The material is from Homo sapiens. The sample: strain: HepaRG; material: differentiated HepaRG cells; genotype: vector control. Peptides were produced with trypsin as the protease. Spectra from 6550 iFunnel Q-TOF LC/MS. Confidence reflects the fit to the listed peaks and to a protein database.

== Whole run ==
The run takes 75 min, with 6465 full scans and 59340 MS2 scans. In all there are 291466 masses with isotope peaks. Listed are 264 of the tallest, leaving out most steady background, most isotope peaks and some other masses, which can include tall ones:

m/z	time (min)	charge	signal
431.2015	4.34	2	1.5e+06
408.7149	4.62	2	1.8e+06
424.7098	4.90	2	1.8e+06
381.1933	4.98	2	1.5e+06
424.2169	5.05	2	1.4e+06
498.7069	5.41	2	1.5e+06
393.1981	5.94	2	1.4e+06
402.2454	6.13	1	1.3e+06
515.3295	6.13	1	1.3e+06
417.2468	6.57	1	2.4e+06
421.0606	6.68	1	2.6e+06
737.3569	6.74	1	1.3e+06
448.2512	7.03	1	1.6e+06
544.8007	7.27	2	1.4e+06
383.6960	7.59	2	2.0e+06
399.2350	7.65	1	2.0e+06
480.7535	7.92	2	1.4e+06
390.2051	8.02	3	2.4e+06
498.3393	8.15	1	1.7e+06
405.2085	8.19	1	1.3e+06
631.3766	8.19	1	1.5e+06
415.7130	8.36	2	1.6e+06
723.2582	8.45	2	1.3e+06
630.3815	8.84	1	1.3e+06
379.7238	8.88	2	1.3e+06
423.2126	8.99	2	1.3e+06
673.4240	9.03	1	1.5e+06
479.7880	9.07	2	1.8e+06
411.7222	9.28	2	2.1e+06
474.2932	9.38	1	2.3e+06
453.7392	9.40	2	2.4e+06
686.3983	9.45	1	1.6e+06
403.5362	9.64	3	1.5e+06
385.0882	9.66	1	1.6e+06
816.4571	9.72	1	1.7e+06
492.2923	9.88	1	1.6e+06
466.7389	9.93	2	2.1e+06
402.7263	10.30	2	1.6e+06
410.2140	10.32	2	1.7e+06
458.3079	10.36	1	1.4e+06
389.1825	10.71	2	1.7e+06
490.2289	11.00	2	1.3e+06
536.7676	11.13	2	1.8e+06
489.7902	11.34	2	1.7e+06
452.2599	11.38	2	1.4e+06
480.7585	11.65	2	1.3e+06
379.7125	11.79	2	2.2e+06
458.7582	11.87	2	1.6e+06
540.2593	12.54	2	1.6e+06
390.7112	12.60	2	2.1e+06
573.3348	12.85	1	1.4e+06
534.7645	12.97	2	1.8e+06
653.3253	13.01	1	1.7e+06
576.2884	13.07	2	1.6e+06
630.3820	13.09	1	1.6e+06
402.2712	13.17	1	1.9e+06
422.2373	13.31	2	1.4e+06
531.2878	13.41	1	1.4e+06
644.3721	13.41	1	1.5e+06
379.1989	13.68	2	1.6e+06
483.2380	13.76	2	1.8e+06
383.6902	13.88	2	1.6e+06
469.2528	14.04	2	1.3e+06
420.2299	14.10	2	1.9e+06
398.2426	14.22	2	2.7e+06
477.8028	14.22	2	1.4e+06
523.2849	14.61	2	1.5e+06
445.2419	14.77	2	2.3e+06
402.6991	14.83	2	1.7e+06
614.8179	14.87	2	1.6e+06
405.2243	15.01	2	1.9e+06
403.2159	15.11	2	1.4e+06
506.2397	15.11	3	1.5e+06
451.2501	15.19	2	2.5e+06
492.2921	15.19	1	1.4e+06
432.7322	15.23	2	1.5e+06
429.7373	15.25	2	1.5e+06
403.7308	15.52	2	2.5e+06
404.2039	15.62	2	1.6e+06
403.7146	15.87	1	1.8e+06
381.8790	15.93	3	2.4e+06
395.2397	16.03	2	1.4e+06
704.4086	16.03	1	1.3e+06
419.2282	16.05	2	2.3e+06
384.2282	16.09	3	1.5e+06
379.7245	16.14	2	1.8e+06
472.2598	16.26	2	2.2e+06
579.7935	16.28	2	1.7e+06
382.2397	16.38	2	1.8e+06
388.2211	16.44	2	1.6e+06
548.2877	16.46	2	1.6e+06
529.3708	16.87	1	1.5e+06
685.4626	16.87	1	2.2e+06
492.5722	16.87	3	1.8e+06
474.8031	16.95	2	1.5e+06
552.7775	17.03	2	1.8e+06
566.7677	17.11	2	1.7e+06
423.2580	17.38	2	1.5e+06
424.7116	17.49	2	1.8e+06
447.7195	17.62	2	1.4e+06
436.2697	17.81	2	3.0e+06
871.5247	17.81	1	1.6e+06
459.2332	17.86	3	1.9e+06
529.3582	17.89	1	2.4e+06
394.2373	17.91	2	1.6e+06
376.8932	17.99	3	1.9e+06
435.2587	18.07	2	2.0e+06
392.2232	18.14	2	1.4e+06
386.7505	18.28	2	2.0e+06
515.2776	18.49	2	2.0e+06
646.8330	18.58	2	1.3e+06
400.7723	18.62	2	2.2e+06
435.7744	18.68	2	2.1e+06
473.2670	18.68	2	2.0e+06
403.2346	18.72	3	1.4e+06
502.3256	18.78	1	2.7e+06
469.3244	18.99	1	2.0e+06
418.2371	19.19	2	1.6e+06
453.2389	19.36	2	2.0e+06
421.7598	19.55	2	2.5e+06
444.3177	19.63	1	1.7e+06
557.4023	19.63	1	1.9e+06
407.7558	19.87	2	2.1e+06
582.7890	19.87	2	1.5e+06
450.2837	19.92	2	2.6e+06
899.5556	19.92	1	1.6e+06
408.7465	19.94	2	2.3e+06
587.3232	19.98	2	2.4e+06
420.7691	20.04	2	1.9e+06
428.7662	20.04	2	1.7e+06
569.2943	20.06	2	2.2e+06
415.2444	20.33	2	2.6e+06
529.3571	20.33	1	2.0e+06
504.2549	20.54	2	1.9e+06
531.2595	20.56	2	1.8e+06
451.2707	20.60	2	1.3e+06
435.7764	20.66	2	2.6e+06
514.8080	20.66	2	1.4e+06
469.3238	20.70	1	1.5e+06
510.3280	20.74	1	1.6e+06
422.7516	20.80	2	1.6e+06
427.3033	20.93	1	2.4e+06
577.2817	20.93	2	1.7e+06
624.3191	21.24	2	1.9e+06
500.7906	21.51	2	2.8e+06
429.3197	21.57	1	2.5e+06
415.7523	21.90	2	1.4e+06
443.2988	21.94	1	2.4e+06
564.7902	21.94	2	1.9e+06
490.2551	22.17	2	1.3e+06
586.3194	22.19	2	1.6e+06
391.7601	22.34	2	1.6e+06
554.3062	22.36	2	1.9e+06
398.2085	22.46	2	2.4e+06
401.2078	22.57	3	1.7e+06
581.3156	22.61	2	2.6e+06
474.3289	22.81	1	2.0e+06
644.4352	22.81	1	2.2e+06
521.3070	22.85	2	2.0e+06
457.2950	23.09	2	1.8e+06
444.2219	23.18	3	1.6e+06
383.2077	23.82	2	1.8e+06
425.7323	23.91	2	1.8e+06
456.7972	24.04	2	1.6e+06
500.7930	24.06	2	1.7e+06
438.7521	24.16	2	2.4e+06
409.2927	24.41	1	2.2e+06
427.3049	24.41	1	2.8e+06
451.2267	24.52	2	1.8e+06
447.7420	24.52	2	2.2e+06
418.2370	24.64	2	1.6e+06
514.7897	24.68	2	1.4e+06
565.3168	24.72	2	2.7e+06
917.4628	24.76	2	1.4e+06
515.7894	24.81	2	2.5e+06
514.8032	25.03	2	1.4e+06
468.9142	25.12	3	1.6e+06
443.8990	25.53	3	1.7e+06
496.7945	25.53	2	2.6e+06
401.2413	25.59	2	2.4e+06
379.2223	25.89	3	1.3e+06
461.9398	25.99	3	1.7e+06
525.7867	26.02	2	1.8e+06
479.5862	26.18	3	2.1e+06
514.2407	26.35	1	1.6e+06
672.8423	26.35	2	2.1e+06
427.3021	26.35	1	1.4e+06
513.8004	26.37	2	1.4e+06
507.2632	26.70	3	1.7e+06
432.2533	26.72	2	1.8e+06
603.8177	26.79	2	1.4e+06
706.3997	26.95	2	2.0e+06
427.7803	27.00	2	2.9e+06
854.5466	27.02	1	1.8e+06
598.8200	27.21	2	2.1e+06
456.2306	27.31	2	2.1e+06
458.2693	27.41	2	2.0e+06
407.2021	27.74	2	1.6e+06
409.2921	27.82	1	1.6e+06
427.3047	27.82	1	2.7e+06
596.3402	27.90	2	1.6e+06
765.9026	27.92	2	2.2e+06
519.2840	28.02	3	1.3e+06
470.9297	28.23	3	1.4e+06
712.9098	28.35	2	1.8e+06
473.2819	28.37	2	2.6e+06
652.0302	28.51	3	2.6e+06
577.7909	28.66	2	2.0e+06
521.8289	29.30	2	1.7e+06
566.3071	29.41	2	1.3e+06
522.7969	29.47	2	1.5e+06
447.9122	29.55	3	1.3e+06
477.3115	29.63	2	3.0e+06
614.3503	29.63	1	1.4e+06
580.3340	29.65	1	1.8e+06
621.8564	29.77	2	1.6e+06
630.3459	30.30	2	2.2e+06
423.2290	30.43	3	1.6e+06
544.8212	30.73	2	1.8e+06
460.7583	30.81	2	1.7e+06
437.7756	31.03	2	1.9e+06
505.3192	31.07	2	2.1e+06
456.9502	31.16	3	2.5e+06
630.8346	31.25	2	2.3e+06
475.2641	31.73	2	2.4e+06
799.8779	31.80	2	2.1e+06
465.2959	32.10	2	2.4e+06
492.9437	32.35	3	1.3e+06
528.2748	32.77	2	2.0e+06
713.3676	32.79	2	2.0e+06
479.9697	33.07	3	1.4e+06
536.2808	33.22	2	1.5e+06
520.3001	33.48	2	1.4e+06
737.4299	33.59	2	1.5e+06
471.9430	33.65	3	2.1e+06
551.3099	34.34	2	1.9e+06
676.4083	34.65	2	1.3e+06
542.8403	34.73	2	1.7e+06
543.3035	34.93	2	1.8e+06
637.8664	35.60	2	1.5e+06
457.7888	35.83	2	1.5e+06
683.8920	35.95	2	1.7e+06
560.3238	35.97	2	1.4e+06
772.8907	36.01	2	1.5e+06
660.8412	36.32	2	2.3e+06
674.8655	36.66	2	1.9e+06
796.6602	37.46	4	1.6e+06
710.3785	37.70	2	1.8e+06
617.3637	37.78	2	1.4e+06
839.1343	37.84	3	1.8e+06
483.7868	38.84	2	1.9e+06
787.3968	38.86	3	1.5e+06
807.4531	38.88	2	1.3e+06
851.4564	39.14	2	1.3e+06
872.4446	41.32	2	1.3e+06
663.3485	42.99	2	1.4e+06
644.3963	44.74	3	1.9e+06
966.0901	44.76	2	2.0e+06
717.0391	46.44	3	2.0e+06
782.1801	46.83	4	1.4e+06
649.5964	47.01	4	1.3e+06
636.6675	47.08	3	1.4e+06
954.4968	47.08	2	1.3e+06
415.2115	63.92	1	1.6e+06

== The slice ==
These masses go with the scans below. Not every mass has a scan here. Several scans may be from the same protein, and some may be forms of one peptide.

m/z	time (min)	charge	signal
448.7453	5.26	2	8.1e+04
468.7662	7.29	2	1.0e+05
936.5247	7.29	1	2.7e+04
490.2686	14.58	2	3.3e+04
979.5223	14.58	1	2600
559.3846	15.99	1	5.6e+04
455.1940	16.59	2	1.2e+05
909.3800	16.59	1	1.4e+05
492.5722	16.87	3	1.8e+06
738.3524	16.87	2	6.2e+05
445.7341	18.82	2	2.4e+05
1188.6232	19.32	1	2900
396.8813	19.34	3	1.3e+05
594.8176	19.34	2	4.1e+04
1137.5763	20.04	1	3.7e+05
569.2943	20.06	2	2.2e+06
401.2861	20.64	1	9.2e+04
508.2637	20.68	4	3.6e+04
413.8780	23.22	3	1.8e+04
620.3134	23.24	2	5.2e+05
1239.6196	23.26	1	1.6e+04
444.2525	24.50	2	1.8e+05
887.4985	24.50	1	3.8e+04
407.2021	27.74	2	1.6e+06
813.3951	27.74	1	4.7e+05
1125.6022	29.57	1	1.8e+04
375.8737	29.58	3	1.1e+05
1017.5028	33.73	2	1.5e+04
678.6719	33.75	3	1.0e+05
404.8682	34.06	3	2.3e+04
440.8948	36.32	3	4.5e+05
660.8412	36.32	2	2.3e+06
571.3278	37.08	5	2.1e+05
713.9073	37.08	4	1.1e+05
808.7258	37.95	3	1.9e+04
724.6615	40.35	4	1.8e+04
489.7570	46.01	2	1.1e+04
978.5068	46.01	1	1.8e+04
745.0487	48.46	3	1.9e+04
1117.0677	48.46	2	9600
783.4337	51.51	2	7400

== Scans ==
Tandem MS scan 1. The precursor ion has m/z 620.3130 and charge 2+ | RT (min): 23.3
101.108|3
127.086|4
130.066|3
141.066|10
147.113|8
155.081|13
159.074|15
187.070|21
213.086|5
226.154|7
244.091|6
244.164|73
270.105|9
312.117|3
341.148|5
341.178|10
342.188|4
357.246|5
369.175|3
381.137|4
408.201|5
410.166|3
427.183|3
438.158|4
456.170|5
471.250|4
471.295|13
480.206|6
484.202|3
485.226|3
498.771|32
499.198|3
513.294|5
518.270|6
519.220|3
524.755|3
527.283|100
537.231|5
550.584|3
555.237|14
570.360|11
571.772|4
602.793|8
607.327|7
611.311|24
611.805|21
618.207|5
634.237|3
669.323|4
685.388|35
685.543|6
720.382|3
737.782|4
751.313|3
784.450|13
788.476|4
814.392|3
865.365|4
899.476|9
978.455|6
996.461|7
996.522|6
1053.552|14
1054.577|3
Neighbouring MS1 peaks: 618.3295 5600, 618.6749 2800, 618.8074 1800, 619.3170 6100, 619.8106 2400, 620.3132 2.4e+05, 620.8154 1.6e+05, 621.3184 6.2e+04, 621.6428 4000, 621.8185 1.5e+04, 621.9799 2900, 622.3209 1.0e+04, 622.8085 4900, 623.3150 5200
Proposed sequence: GEGPDVDVNLPK (almost certain, 99%)
Protein: Neuroblast differentiation-associated protein AHNAK (AHNAK, Q09666)
What each peak is:
527.283 → y10^2
244.164 → y2
685.388 → y6
498.771 → y9^2
611.311 → p-H2O^2
187.070 → b2
611.805 → p-NH3^2
159.074 → a2
555.237 → b6
1053.552 → y10
471.295 → y4
784.450 → y7
155.081 → internal GP
570.360 → y5
899.476 → y8
270.105 → internal GPD
147.113 → y1
226.154 → y2-H2O
996.461 → b10
978.455 → b10-H2O
518.270 → y10-H2O^2
996.522 → y9
244.091 → b3
213.086 → internal PD
537.231 → b6-H2O
357.246 → y3
341.148 → b4
456.170 → b5
127.086 → internal GP-CO
865.365 → b9-H2O
438.158 → b5-H2O
369.175 → internal GPDV
427.183 → internal PDVD
751.313 → b8-H2O
101.108 → imm. K

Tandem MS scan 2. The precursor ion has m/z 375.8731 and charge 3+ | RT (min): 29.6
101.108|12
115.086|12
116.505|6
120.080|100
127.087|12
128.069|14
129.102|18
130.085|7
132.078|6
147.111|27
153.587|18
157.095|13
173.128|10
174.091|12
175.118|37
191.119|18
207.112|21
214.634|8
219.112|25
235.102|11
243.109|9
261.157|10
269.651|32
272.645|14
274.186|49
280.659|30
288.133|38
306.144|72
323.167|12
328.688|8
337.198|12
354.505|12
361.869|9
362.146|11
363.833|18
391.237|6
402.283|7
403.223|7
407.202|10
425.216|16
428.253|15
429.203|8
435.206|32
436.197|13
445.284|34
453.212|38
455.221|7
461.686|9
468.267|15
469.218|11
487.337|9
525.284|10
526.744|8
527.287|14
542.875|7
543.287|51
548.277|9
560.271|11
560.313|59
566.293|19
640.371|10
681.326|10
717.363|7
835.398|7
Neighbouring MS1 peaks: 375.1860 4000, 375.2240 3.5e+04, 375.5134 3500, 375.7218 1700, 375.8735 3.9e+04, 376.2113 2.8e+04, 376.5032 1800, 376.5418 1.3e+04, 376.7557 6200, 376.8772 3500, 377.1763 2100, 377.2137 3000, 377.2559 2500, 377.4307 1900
Proposed sequence: FASFIDK[+43.0058]VR (highly likely, 90%)
Protein: Keratin, type II cytoskeletal 8 (KRT8, P05787) (or a close relative)
What each peak is:
120.080 → imm. F
306.144 → b3
560.313 → y4
543.287 → y4-NH3
274.186 → y2
453.212 → b4
288.133 → b3-H2O
175.118 → y1
445.284 → y3
435.206 → b4-H2O
280.659 → y4^2
219.112 → b2
566.293 → b5
191.119 → a2
425.216 → a4
428.253 → y3-NH3
337.198 → y5^2
261.157 → internal FI
681.326 → b6
548.277 → b5-H2O
214.634 → y3-NH3^2
328.688 → y5-NH3^2
835.398 → b7-NH3

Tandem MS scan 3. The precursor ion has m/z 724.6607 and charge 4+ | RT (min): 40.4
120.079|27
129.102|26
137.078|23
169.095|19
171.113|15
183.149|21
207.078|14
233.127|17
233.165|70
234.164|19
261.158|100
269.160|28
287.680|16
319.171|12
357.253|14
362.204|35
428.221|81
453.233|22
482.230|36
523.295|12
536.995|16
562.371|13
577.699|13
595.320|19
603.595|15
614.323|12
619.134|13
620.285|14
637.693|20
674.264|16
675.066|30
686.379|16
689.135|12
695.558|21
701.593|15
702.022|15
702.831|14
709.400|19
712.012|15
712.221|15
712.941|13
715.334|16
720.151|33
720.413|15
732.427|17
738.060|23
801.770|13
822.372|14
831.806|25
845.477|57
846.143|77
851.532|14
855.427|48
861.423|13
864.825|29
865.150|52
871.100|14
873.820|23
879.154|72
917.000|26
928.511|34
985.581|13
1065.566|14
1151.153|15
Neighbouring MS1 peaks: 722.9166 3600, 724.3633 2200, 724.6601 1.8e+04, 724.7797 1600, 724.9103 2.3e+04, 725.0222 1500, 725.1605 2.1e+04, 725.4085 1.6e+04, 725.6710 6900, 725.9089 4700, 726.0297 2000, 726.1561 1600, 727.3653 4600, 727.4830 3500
Proposed sequence: IFTPLLHQIELEKPK[+43.0058]PIPYIYGSR (less likely, 25%) / IFTPLLHQIELEK[+43.0058]PKPIPYIYGSR (less likely, 10%) / other (more likely than not, 65%)
Localization is not certain.
Protein: Glucose-6-phosphate 1-dehydrogenase (G6PD, P11413), if the peptide is right
What each peak is, taking the likeliest candidate:
261.158 → b2
428.221 → y7^2
879.154 → y22^3
233.165 → a2
845.477 → y21^3
855.427 → y7
482.230 → y4
362.204 → b3
720.151 → p-H2O^4
269.160 → internal PK[+43.0058]
120.079 → imm. F
917.000 → y15^2
709.400 → b12-NH3^2
595.320 → y5
720.413 → p-NH3^4
1151.153 → b19^2
1065.566 → y9
319.171 → y3

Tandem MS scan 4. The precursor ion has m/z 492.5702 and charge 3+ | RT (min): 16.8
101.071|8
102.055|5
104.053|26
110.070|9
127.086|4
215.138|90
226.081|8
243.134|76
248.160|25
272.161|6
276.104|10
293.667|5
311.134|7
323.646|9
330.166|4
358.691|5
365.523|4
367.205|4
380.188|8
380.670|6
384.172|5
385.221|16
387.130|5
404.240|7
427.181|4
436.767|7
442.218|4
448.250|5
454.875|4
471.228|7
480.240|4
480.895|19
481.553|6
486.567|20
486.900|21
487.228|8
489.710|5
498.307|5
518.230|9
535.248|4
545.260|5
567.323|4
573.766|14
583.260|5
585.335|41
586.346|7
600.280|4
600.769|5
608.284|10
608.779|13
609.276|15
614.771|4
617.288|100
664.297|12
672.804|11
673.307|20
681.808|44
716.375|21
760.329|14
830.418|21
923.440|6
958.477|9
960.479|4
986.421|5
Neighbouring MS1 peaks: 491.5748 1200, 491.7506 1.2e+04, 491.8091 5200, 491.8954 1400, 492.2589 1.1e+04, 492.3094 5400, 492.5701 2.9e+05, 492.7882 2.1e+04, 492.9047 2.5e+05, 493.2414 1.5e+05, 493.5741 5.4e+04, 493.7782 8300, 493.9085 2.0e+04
Proposed sequence: LESGMQNMSIHTK (almost certain, 99%)
Protein: Keratin, type II cytoskeletal 8 (KRT8, P05787) (or a close relative)
What each peak is:
617.288 → y11^2
215.138 → a2
243.134 → b2
681.808 → y12^2
585.335 → y5
104.053 → imm. M
248.160 → y2
830.418 → y7
716.375 → y6
486.900 → p-NH3^3
486.567 → p-H2O^3
385.221 → y3
609.276 → y11-NH3^2 isotope
573.766 → y10^2
760.329 → b7
608.779 → y11-NH3^2
672.804 → y12-H2O^2
608.284 → y11-H2O^2
518.230 → b5
958.477 → y8
110.070 → imm. H
101.071 → imm. Q
471.228 → y8-NH3^2
498.307 → y4
102.055 → imm. E
358.691 → y6^2
545.260 → y9^2
330.166 → b3
454.875 → y12^3
367.205 → y3-H2O
614.771 → b11^2
567.323 → y5-H2O

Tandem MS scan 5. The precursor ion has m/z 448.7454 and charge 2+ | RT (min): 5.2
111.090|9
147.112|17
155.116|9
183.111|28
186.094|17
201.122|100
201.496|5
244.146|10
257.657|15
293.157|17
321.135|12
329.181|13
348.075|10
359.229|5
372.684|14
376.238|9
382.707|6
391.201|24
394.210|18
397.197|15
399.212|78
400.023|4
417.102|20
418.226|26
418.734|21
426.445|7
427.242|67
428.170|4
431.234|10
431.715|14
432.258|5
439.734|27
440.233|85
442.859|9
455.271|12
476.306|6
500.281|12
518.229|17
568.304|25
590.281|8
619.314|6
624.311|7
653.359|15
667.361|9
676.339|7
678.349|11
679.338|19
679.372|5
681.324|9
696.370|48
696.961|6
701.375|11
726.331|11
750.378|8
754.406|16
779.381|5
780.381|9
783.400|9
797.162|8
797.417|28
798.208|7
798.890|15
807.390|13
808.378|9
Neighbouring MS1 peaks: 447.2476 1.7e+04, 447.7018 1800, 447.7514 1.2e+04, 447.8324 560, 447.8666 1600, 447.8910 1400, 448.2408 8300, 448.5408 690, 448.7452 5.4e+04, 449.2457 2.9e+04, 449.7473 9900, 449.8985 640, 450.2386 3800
Proposed sequence: VTQK[+43.0058]SYK (about even, 50%) / VTQKSYK[+43.0058] (less likely, 35%) / other (less likely, 15%)
Localization is not certain.
Protein: Keratin, type II cytoskeletal 8 (KRT8, P05787) (or a close relative)
What each peak is, taking the likeliest candidate:
201.122 → b2
440.233 → p-NH3^2
399.212 → y6^2
696.370 → y5
797.417 → y6
183.111 → b2-H2O
439.734 → p-H2O^2
568.304 → y4
679.338 → y5-NH3
147.112 → y1
329.181 → b3
500.281 → b4
678.349 → y5-H2O
780.381 → y6-NH3
750.378 → b6

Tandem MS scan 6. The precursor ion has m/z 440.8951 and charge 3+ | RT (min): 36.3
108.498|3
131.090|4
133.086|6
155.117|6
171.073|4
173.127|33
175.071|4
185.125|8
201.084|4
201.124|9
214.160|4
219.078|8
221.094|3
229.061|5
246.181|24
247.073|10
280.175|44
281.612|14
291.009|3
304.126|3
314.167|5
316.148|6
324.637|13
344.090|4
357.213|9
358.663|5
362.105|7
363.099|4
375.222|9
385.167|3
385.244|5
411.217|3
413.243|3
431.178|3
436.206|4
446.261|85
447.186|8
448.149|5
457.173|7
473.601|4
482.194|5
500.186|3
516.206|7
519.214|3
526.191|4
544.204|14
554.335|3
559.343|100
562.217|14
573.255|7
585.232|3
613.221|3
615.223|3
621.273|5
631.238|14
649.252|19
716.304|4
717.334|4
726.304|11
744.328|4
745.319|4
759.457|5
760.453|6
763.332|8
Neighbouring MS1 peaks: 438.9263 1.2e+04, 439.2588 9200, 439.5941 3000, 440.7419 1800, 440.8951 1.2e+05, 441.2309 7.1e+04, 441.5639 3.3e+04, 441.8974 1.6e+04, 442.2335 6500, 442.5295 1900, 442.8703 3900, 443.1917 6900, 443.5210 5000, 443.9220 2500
Proposed sequence: SLDMDSIIAEVK (almost certain, 99%)
Protein: Keratin, type II cytoskeletal 8 (KRT8, P05787) (or a close relative)
What each peak is:
559.343 → y5
446.261 → y4
280.175 → y5^2
173.127 → a2
246.181 → y2
649.252 → b6
544.204 → b5-H2O
631.238 → b6-H2O
562.217 → b5
247.073 → internal DM
201.124 → b2
357.213 → y3-H2O
375.222 → y3
219.078 → internal DM-CO
447.186 → b4
316.148 → b3
314.167 → internal IAE
385.244 → internal SIIA
759.457 → y7
744.328 → b7-H2O

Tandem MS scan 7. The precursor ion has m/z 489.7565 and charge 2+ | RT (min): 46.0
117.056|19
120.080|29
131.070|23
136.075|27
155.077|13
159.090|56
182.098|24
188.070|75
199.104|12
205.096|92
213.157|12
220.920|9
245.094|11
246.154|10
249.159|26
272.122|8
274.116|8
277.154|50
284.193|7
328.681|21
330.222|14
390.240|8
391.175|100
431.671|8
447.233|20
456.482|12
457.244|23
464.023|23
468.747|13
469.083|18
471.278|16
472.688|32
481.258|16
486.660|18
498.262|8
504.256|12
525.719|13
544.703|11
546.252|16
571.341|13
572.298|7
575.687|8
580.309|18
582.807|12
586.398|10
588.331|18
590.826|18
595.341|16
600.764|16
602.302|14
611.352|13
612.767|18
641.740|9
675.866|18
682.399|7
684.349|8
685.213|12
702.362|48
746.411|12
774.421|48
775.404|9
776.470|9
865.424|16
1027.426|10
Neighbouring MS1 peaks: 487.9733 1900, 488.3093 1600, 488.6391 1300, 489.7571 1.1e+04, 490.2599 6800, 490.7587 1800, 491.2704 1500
Proposed sequence: IYPTIWW (almost certain, 98%)
Protein: Glucose-6-phosphate 1-dehydrogenase (G6PD, P11413)
What each peak is:
391.175 → y2
205.096 → y1
159.090 → imm. W
277.154 → b2
702.362 → y5
774.421 → b6
136.075 → imm. Y
249.159 → a2
457.244 → b4-H2O
588.331 → b5
865.424 → y6
504.256 → y3
684.349 → y5-H2O

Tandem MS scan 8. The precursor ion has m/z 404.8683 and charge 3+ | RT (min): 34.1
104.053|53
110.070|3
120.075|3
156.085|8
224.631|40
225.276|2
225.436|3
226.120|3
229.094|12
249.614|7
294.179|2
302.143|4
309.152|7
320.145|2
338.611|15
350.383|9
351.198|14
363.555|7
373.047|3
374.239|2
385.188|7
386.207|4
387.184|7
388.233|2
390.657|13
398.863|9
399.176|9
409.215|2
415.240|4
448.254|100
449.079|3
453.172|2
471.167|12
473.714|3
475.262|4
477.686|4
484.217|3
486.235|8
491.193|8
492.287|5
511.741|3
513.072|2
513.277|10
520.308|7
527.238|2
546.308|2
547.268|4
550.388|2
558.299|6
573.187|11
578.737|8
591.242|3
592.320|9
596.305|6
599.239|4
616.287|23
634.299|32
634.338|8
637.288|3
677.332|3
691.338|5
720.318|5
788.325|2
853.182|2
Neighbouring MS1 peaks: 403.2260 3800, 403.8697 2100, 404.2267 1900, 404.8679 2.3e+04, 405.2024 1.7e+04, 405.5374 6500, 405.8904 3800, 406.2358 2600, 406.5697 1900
Proposed sequence: [+43.0058]-MPKFSMPGFK (more likely than not, 75%) / MPK[+43.0058]FSMPGFK (less likely, 5%) / other (less likely, 20%)
Localization is not certain.
Protein: Neuroblast differentiation-associated protein AHNAK (AHNAK, Q09666)
What each peak is, taking the likeliest candidate:
448.254 → y4
104.053 → imm. M
224.631 → y4^2
634.299 → b5
616.287 → b5-H2O
351.198 → y3
398.863 → p-H2O^3
547.268 → b4
294.179 → y2

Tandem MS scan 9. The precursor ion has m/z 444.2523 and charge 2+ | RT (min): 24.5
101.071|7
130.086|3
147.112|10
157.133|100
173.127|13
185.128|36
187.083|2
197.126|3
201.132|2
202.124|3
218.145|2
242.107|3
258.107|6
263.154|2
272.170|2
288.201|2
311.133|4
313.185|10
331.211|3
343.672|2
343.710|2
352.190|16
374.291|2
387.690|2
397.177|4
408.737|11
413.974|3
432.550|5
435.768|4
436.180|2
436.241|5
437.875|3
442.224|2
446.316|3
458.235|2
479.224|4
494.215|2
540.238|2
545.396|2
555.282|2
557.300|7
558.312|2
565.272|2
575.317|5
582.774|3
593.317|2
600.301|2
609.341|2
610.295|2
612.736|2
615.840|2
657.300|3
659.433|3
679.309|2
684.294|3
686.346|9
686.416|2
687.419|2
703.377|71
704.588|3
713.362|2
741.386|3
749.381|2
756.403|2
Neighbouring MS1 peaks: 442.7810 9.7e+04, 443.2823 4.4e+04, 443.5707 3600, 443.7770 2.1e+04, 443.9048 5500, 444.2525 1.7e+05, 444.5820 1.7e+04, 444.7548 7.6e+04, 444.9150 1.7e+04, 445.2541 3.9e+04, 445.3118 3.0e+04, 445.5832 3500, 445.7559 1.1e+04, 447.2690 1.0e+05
Proposed sequence: AIQEWLK (highly likely, 95%)
Protein: Triokinase/FMN cyclase (TKFC, Q3LXA3)
What each peak is:
157.133 → a2
703.377 → y5
185.128 → b2
352.190 → y5^2
408.737 → y6^2
147.112 → y1
313.185 → b3
686.346 → y5-NH3
101.071 → imm. Q
557.300 → y4-H2O
258.107 → internal QE
575.317 → y4
741.386 → b6
130.086 → y1-NH3
610.295 → b5-H2O
442.224 → b4

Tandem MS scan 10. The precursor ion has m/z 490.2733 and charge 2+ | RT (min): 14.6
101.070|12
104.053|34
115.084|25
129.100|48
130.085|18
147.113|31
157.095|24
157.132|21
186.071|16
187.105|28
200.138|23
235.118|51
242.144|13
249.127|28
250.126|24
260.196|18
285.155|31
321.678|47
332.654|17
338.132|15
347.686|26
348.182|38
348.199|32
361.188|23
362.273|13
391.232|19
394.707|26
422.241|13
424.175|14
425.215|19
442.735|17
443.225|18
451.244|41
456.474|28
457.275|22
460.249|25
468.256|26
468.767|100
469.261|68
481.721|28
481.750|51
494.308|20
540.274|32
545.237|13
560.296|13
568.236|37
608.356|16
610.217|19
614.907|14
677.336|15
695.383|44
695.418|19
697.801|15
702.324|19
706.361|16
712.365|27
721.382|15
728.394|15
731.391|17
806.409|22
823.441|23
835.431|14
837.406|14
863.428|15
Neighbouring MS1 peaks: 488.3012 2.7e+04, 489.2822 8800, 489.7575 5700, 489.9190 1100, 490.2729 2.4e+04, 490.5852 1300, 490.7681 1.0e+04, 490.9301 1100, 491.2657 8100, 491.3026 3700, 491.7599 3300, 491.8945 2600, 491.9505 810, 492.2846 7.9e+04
Proposed sequence: [+43.0058]-LQSNPHLK (highly likely, 85%) / other (less likely, 15%)
Protein: Aminoacylase-1 (ACY1, Q03154)
What each peak is:
129.100 → a1
695.383 → y6
348.199 → y6^2
285.155 → b2
147.113 → y1
157.095 → b1
823.441 → y7
806.409 → y7-NH3
494.308 → y4
702.324 → b6-H2O
260.196 → y2
130.085 → y1-NH3
608.356 → y5
101.070 → imm. Q

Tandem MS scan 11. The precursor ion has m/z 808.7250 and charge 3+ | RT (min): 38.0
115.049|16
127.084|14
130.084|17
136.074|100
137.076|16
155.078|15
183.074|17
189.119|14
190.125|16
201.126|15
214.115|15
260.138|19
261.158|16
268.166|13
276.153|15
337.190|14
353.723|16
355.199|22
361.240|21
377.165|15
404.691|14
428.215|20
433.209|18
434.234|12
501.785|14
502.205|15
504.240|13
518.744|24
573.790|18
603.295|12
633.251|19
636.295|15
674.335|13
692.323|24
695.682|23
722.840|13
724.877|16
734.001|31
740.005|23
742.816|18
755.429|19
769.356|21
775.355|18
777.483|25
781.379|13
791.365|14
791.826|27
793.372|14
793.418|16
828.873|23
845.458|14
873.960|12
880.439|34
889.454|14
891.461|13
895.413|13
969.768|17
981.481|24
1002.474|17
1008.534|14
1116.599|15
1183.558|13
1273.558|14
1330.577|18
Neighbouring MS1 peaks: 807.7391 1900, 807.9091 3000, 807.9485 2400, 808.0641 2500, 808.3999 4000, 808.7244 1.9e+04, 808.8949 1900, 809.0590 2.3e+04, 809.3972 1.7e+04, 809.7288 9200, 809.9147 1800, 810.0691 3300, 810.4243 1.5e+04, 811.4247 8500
Proposed sequence: TTSGYAGGLSSAYGGLTSPGLSYSLG (more likely than not, 80%) / other (less likely, 20%)
Protein: Keratin, type II cytoskeletal 8 (KRT8, P05787) (or a close relative), if the peptide is right
What each peak is:
136.074 → imm. Y
880.439 → y9
981.481 → y10
1330.577 → b15
137.076 → imm. Y isotope
276.153 → y3
189.119 → y2
1273.558 → b14
895.413 → b10

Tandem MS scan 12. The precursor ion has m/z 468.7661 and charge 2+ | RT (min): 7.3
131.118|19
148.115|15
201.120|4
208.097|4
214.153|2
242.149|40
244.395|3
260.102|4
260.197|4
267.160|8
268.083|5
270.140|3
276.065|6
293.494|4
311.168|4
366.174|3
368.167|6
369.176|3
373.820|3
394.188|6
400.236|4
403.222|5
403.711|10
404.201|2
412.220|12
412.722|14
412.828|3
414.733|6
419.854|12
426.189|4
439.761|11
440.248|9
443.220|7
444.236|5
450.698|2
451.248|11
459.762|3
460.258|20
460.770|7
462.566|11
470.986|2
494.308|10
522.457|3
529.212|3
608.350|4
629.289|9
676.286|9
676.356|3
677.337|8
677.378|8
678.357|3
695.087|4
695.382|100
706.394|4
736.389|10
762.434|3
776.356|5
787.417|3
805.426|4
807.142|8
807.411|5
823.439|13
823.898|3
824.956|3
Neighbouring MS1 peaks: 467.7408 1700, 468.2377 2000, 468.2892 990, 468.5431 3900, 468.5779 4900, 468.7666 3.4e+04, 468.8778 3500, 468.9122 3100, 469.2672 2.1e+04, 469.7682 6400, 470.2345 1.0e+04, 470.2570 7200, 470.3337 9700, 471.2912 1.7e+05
Compared with scan 10, the neutral mass is about 43.01 Da lighter. Recurring here: scan 10's y2, y4, y5, y6 and y7.
Proposed sequence: LQSNPHLK (almost certain, 99%)
Protein: Aminoacylase-1 (ACY1, Q03154)
What each peak is:
695.382 → y6
242.149 → b2
823.439 → y7
412.220 → y7^2
403.711 → y7-NH3^2
494.308 → y4
677.378 → y6-H2O
677.337 → b6
443.220 → b4
403.222 → y7-H2O^2
805.426 → y7-H2O
311.168 → b3-H2O
608.350 → y5
260.197 → y2
678.357 → y6-NH3
459.762 → p-H2O^2
214.153 → a2

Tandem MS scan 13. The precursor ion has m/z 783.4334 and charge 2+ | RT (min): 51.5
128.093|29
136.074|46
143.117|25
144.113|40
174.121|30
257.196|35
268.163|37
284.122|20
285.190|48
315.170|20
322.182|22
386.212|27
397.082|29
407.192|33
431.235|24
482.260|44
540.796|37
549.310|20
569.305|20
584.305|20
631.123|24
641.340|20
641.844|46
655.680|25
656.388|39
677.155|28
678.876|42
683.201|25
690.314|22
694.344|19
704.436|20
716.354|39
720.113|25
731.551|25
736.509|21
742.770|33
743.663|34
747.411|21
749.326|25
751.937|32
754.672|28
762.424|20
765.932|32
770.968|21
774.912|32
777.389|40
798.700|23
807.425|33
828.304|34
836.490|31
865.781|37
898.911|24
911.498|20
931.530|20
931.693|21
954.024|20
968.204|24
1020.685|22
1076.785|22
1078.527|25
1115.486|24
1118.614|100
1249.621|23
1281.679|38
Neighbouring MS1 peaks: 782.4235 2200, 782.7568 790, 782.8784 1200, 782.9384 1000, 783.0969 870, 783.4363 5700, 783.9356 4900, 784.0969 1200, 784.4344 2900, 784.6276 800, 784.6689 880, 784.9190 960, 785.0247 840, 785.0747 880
Proposed sequence: not identified

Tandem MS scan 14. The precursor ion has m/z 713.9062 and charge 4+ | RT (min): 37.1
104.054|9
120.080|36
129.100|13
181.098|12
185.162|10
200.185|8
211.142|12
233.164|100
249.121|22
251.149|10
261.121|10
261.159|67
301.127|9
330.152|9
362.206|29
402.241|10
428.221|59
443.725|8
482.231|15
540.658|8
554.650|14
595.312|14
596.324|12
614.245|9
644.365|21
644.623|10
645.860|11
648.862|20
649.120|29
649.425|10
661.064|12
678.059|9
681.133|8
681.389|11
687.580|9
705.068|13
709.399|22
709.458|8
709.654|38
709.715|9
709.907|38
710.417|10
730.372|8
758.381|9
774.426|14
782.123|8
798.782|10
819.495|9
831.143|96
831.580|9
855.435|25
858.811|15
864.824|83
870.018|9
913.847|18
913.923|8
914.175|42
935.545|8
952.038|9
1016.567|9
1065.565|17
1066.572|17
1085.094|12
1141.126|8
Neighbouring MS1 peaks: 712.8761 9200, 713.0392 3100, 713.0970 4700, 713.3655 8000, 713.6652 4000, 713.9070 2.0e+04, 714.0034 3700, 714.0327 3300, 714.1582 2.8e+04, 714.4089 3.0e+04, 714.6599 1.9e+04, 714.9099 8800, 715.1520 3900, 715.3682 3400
Proposed sequence: IFTPLLHQIELEKPKPIPYIYGSR (almost certain, 99%)
Protein: Glucose-6-phosphate 1-dehydrogenase (G6PD, P11413)
What each peak is:
233.164 → a2
831.143 → y21^3
864.824 → y22^3
261.159 → b2
428.221 → y7^2
914.175 → y23^3 isotope
709.907 → y12^2
709.654 → p-NH3^4
120.080 → imm. F
362.206 → b3
855.435 → y7
709.399 → p-H2O^4
249.121 → internal FT
644.365 → b11-H2O^2
648.862 → y22^4
913.847 → y23^3
1066.572 → y9 isotope
1065.565 → y9
482.231 → y4
774.426 → y13^2
595.312 → y5
211.142 → internal PL
645.860 → y11^2
798.782 → y20^3
261.121 → internal PY
251.149 → internal LH
952.038 → y16^2
758.381 → y6
1141.126 → y19^2

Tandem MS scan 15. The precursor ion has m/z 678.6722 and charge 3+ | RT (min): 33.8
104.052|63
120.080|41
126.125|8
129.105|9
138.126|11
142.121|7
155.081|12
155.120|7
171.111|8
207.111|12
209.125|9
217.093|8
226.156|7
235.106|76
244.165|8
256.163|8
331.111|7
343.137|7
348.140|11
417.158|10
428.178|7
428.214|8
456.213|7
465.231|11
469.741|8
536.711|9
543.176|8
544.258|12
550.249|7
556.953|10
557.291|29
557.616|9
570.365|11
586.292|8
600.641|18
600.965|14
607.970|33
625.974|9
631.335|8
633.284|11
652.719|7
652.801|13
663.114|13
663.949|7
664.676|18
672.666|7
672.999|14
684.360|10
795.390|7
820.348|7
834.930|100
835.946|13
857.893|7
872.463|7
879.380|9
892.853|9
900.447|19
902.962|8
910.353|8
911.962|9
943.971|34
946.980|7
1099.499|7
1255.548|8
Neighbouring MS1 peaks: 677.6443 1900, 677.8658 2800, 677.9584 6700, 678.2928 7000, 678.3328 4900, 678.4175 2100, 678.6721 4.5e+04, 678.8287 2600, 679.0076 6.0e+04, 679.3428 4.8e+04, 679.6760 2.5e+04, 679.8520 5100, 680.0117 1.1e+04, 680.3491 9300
Proposed sequence: FSMPGFKGEGPDVDVNLPK (highly likely, 90%)
Protein: Neuroblast differentiation-associated protein AHNAK (AHNAK, Q09666)
What each peak is:
834.930 → y16^2
235.106 → b2
104.052 → imm. M
120.080 → imm. F
943.971 → y18^2
900.447 → y17^2
600.641 → y17^3
672.999 → p-NH3^3
207.111 → a2
155.081 → internal PG
348.140 → b3-H2O
570.365 → y5
684.360 → y13^2
556.953 → y16^3
217.093 → b2-H2O
244.165 → y2
428.214 → internal VDVN
226.156 → y2-H2O
672.666 → p-H2O^3
795.390 → b7

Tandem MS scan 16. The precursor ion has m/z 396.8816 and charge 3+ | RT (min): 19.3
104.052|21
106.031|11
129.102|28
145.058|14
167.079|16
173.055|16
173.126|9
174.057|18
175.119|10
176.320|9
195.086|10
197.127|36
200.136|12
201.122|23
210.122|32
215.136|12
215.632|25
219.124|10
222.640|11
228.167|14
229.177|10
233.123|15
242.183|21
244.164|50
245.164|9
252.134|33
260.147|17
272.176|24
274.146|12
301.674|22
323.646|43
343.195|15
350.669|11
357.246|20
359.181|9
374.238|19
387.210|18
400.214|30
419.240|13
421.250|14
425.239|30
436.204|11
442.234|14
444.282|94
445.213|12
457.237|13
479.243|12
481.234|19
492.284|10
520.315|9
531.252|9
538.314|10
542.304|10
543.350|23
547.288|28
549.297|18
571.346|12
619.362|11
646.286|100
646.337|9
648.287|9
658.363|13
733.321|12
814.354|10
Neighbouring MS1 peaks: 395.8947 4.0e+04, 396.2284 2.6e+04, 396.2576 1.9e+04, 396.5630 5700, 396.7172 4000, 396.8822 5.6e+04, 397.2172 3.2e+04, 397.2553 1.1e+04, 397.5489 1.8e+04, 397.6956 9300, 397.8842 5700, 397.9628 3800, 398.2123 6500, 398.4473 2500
Proposed sequence: VKGDMDVSLPK (highly likely, 90%) / MKGDVDVSLPK (less likely, 5%)
The fragments do not clearly separate these candidates.
Protein: Neuroblast differentiation-associated protein AHNAK (AHNAK, Q09666)
What each peak is, taking the likeliest candidate:
646.286 → b6
444.282 → y4
244.164 → y2
323.646 → b6^2
400.214 → b4
129.102 → y1-H2O
272.176 → y5^2
543.350 → y5
104.052 → imm. M
357.246 → y3
481.234 → y9^2
228.167 → b2
531.252 → b5

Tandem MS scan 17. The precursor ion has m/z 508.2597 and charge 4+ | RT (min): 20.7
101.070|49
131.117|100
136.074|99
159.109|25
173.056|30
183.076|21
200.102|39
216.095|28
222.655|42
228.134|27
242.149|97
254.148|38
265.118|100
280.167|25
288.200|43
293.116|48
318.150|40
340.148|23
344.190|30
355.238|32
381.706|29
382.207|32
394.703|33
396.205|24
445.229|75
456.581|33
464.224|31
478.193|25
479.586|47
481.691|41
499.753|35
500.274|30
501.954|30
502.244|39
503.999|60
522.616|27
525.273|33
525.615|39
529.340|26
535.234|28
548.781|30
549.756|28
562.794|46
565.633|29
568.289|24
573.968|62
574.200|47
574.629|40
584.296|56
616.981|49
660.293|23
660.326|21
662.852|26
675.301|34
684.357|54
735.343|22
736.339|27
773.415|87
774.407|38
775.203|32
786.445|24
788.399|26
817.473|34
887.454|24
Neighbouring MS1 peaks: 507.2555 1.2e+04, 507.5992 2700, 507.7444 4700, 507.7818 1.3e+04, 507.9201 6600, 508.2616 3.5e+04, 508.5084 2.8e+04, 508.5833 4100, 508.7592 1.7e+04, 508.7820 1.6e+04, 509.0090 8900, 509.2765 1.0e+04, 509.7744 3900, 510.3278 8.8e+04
Proposed sequence: YEELQSLAGK[+43.0058]HGDDLRR (less likely, 35%) / other (more likely than not, 65%)
Protein: Keratin, type II cytoskeletal 8 (KRT8, P05787) (or a close relative), if the peptide is right
What each peak is:
265.118 → a2
136.074 → imm. Y
242.149 → internal LAG
503.999 → p-NH3^4
584.296 → y10^2
684.357 → y12^2
101.070 → imm. Q
293.116 → b2
222.655 → y3^2
456.581 → y12^3
548.781 → y9^2
535.234 → b4
736.339 → b13^2
280.167 → y4^2

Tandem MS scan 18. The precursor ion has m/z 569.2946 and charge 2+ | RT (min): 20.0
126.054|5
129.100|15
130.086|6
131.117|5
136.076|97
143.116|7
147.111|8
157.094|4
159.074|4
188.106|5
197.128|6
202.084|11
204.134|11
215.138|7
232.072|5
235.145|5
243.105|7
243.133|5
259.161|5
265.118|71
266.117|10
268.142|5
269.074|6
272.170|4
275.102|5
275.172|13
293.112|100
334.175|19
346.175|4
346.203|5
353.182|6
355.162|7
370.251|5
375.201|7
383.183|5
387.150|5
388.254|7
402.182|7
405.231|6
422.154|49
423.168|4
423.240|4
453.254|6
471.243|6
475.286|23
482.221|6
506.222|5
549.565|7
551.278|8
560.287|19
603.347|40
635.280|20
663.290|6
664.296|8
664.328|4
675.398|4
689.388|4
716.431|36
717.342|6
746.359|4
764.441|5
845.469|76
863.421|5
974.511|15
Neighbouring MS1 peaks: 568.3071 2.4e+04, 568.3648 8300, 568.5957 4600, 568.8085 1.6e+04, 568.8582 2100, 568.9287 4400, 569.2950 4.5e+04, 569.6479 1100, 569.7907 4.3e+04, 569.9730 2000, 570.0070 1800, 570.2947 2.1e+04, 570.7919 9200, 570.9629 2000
Proposed sequence: YEELQSLAGK (almost certain, 98%)
Protein: Keratin, type II cytoskeletal 8 (KRT8, P05787) (or a close relative)
What each peak is:
293.112 → b2
136.076 → imm. Y
845.469 → y8
265.118 → a2
422.154 → b3
603.347 → y6
716.431 → y7
475.286 → y5
560.287 → p-H2O^2
974.511 → y9
129.100 → y1-H2O
275.172 → y3
204.134 → y2
147.111 → y1
215.138 → internal EL-CO
388.254 → y4
663.290 → b5
130.086 → y1-NH3
243.133 → internal EL
275.102 → b2-H2O
863.421 → b7
423.240 → y8^2

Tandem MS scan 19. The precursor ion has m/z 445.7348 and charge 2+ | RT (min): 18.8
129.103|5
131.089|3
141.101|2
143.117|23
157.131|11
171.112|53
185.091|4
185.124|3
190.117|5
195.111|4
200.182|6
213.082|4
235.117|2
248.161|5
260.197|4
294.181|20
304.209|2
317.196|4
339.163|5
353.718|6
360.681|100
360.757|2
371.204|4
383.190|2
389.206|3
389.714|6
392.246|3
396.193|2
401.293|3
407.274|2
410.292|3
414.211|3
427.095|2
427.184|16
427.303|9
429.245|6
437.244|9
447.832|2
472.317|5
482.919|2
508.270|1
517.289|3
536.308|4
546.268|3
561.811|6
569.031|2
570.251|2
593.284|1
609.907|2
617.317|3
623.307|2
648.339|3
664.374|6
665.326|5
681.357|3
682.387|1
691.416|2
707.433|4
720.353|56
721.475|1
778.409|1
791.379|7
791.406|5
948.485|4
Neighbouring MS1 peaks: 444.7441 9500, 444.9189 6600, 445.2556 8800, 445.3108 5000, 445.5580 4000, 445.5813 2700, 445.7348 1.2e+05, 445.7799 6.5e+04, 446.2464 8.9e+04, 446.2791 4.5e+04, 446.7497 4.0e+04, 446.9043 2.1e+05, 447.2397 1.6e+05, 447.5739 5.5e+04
Proposed sequence: VAPDVDFK (almost certain, 99%)
Protein: Aminoacylase-1 (ACY1, Q03154)
What each peak is:
360.681 → y6^2
720.353 → y6
171.112 → b2
143.117 → a2
294.181 → y2
427.184 → internal PDVD
791.406 → y7
129.103 → y1-H2O
623.307 → y5
383.190 → b4
396.193 → y7^2
508.270 → y4

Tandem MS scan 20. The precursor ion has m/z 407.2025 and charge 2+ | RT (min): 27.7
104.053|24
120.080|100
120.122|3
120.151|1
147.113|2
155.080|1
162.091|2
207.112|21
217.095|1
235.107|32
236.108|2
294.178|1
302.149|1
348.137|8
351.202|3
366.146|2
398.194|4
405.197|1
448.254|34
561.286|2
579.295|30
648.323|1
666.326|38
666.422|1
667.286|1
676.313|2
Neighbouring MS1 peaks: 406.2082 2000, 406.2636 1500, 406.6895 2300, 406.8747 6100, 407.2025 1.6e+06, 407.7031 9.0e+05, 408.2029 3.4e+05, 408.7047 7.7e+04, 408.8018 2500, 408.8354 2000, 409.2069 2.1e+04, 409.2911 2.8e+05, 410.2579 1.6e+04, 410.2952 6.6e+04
Proposed sequence: FSMPGFK (almost certain, 99%)
Protein: Neuroblast differentiation-associated protein AHNAK (AHNAK, Q09666)
What each peak is:
120.080 → imm. F
666.326 → y6
448.254 → y4
235.107 → b2
579.295 → y5
104.053 → imm. M
207.112 → a2
348.137 → b3-H2O
398.194 → p-H2O^2
351.202 → y3
147.113 → y1
366.146 → b3
667.286 → b6
217.095 → b2-H2O
302.149 → internal PGF
294.178 → y2
648.323 → y6-H2O
155.080 → internal PG

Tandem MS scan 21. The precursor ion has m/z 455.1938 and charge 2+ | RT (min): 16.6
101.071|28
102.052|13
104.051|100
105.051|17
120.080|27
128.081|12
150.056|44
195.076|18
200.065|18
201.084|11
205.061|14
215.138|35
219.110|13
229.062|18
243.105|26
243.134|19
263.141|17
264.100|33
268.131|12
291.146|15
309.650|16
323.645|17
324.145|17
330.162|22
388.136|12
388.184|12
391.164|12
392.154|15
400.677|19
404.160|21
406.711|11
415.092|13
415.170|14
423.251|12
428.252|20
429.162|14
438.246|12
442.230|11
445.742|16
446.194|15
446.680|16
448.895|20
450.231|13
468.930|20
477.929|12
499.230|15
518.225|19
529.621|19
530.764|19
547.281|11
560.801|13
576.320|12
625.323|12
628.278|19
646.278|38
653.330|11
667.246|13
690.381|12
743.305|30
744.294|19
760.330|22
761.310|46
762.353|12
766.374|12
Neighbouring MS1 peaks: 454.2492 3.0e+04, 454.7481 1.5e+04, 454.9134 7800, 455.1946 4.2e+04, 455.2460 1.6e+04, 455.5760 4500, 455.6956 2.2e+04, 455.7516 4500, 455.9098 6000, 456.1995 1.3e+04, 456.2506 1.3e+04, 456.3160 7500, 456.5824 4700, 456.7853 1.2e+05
Against scan 4, the neutral mass is about 566.32 Da lighter. Shared peaks include that scan's b2, b3, b5 and b7. Shifted by that mass: that scan's y6 to 150.056 (y1 here), y7 to 264.100 (y2 here), y8 to 392.154 (y3 here).
Proposed sequence: LESGMQNM (highly likely, 90%)
Protein: Keratin, type II cytoskeletal 8 (KRT8, P05787) (or a close relative)
What each peak is:
104.051 → imm. M
150.056 → y1
646.278 → b6
215.138 → a2
264.100 → y2
743.305 → b7-NH3
101.071 → imm. Q
760.330 → b7
330.162 → b3
628.278 → b6-H2O
243.134 → b2
518.225 → b5
446.680 → p-NH3^2
446.194 → p-H2O^2
392.154 → y3
667.246 → y6

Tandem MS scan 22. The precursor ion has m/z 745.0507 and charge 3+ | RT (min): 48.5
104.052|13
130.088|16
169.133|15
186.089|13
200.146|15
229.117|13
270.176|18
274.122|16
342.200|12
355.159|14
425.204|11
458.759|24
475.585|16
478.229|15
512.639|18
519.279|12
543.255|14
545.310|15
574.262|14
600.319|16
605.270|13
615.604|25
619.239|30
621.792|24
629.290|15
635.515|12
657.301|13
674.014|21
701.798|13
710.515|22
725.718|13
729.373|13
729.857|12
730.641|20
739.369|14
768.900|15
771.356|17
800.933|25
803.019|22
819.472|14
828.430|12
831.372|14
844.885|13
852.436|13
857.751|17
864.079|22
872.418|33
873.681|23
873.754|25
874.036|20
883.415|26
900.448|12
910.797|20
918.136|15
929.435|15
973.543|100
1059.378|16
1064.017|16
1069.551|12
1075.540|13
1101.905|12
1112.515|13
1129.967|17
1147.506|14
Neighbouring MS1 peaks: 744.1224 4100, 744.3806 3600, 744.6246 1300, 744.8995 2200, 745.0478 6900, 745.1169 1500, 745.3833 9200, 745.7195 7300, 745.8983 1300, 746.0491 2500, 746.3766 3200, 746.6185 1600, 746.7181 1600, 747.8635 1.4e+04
Proposed sequence: NWIEEVTGMSIGPNFQLGLK (highly likely, 90%)
Protein: Calponin-3 (CNN3, Q15417)
What each peak is:
973.543 → y9
872.418 → b7
130.088 → y1-NH3
929.435 → b8
739.369 → p-NH3^3
819.472 → y7
543.255 → b4
1147.506 → b10
104.052 → imm. M

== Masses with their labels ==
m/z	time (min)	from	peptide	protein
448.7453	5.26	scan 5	VTQK[+43.0058]SYK (site uncertain)	KRT8 (or a close relative)
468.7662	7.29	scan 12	LQSNPHLK	ACY1
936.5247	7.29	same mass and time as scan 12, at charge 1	LQSNPHLK	ACY1
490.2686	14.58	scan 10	[+43.0058]-LQSNPHLK	ACY1
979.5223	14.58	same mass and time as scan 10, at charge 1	[+43.0058]-LQSNPHLK	ACY1
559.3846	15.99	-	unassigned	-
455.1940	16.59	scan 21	LESGMQNM	KRT8 (or a close relative)
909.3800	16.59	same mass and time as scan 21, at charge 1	LESGMQNM	KRT8 (or a close relative)
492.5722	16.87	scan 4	LESGMQNMSIHTK	KRT8 (or a close relative)
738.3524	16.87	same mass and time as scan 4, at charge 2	LESGMQNMSIHTK	KRT8 (or a close relative)
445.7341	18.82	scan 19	VAPDVDFK	ACY1
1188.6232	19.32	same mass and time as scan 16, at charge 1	VKGDMDVSLPK	AHNAK
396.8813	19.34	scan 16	VKGDMDVSLPK	AHNAK
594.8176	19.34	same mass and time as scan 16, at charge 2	VKGDMDVSLPK	AHNAK
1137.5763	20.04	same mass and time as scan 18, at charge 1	YEELQSLAGK	KRT8 (or a close relative)
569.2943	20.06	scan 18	YEELQSLAGK	KRT8 (or a close relative)
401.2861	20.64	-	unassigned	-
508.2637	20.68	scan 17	YEELQSLAGK[+43.0058]HGDDLRR (only a guess)	KRT8 (or a close relative), if the peptide is right
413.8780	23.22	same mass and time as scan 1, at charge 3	GEGPDVDVNLPK	AHNAK
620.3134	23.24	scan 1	GEGPDVDVNLPK	AHNAK
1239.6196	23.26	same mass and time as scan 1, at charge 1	GEGPDVDVNLPK	AHNAK
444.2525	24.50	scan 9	AIQEWLK	TKFC
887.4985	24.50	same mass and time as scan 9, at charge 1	AIQEWLK	TKFC
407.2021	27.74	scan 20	FSMPGFK	AHNAK
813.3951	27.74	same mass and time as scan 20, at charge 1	FSMPGFK	AHNAK
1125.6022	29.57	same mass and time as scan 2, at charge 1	FASFIDK[+43.0058]VR	KRT8 (or a close relative)
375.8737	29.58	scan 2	FASFIDK[+43.0058]VR	KRT8 (or a close relative)
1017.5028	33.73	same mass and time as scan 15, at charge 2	FSMPGFKGEGPDVDVNLPK	AHNAK
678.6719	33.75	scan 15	FSMPGFKGEGPDVDVNLPK	AHNAK
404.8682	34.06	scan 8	[+43.0058]-MPKFSMPGFK (site uncertain)	AHNAK
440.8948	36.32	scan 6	SLDMDSIIAEVK	KRT8 (or a close relative)
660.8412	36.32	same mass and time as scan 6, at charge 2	SLDMDSIIAEVK	KRT8 (or a close relative)
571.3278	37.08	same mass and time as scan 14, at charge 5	IFTPLLHQIELEKPKPIPYIYGSR	G6PD
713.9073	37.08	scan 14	IFTPLLHQIELEKPKPIPYIYGSR	G6PD
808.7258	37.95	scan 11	TTSGYAGGLSSAYGGLTSPGLSYSLG (uncertain)	KRT8 (or a close relative), if the peptide is right
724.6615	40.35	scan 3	IFTPLLHQIELEKPK[+43.0058]PIPYIYGSR (only a guess)	G6PD, if the peptide is right
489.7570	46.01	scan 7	IYPTIWW	G6PD
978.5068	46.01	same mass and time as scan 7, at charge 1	IYPTIWW	G6PD
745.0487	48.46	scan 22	NWIEEVTGMSIGPNFQLGLK	CNN3
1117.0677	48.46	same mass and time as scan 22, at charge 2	NWIEEVTGMSIGPNFQLGLK	CNN3
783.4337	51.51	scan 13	unassigned	-

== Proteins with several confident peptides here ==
- Scans 1, 8, 15, 16 and 20: 5 peptides of Neuroblast differentiation-associated protein AHNAK (AHNAK, Q09666). These scans cover residues 882-891, 2781-2792, 3030-3048 and 3105-3115 of its 5890 residues.
- Scans 2, 4, 5, 6, 18 and 21: 6 peptides of Keratin, type II cytoskeletal 8 (KRT8, P05787). These scans cover residues 5-11, 102-110, 253-264, 286-295 and 402-414 of its 483 residues. 1 of the peptides could also come from a close relative. Scans 11 and 17 may belong here too.
- Scans 7 and 14: 2 peptides of Glucose-6-phosphate 1-dehydrogenase (G6PD, P11413). These scans cover residues 48-54 and 464-487 of its 515 residues. Scan 3 may belong here too.
- Scans 10, 12 and 19: 2 peptides of Aminoacylase-1 (ACY1, Q03154). These scans cover residues 237-244 and 277-284 of its 408 residues.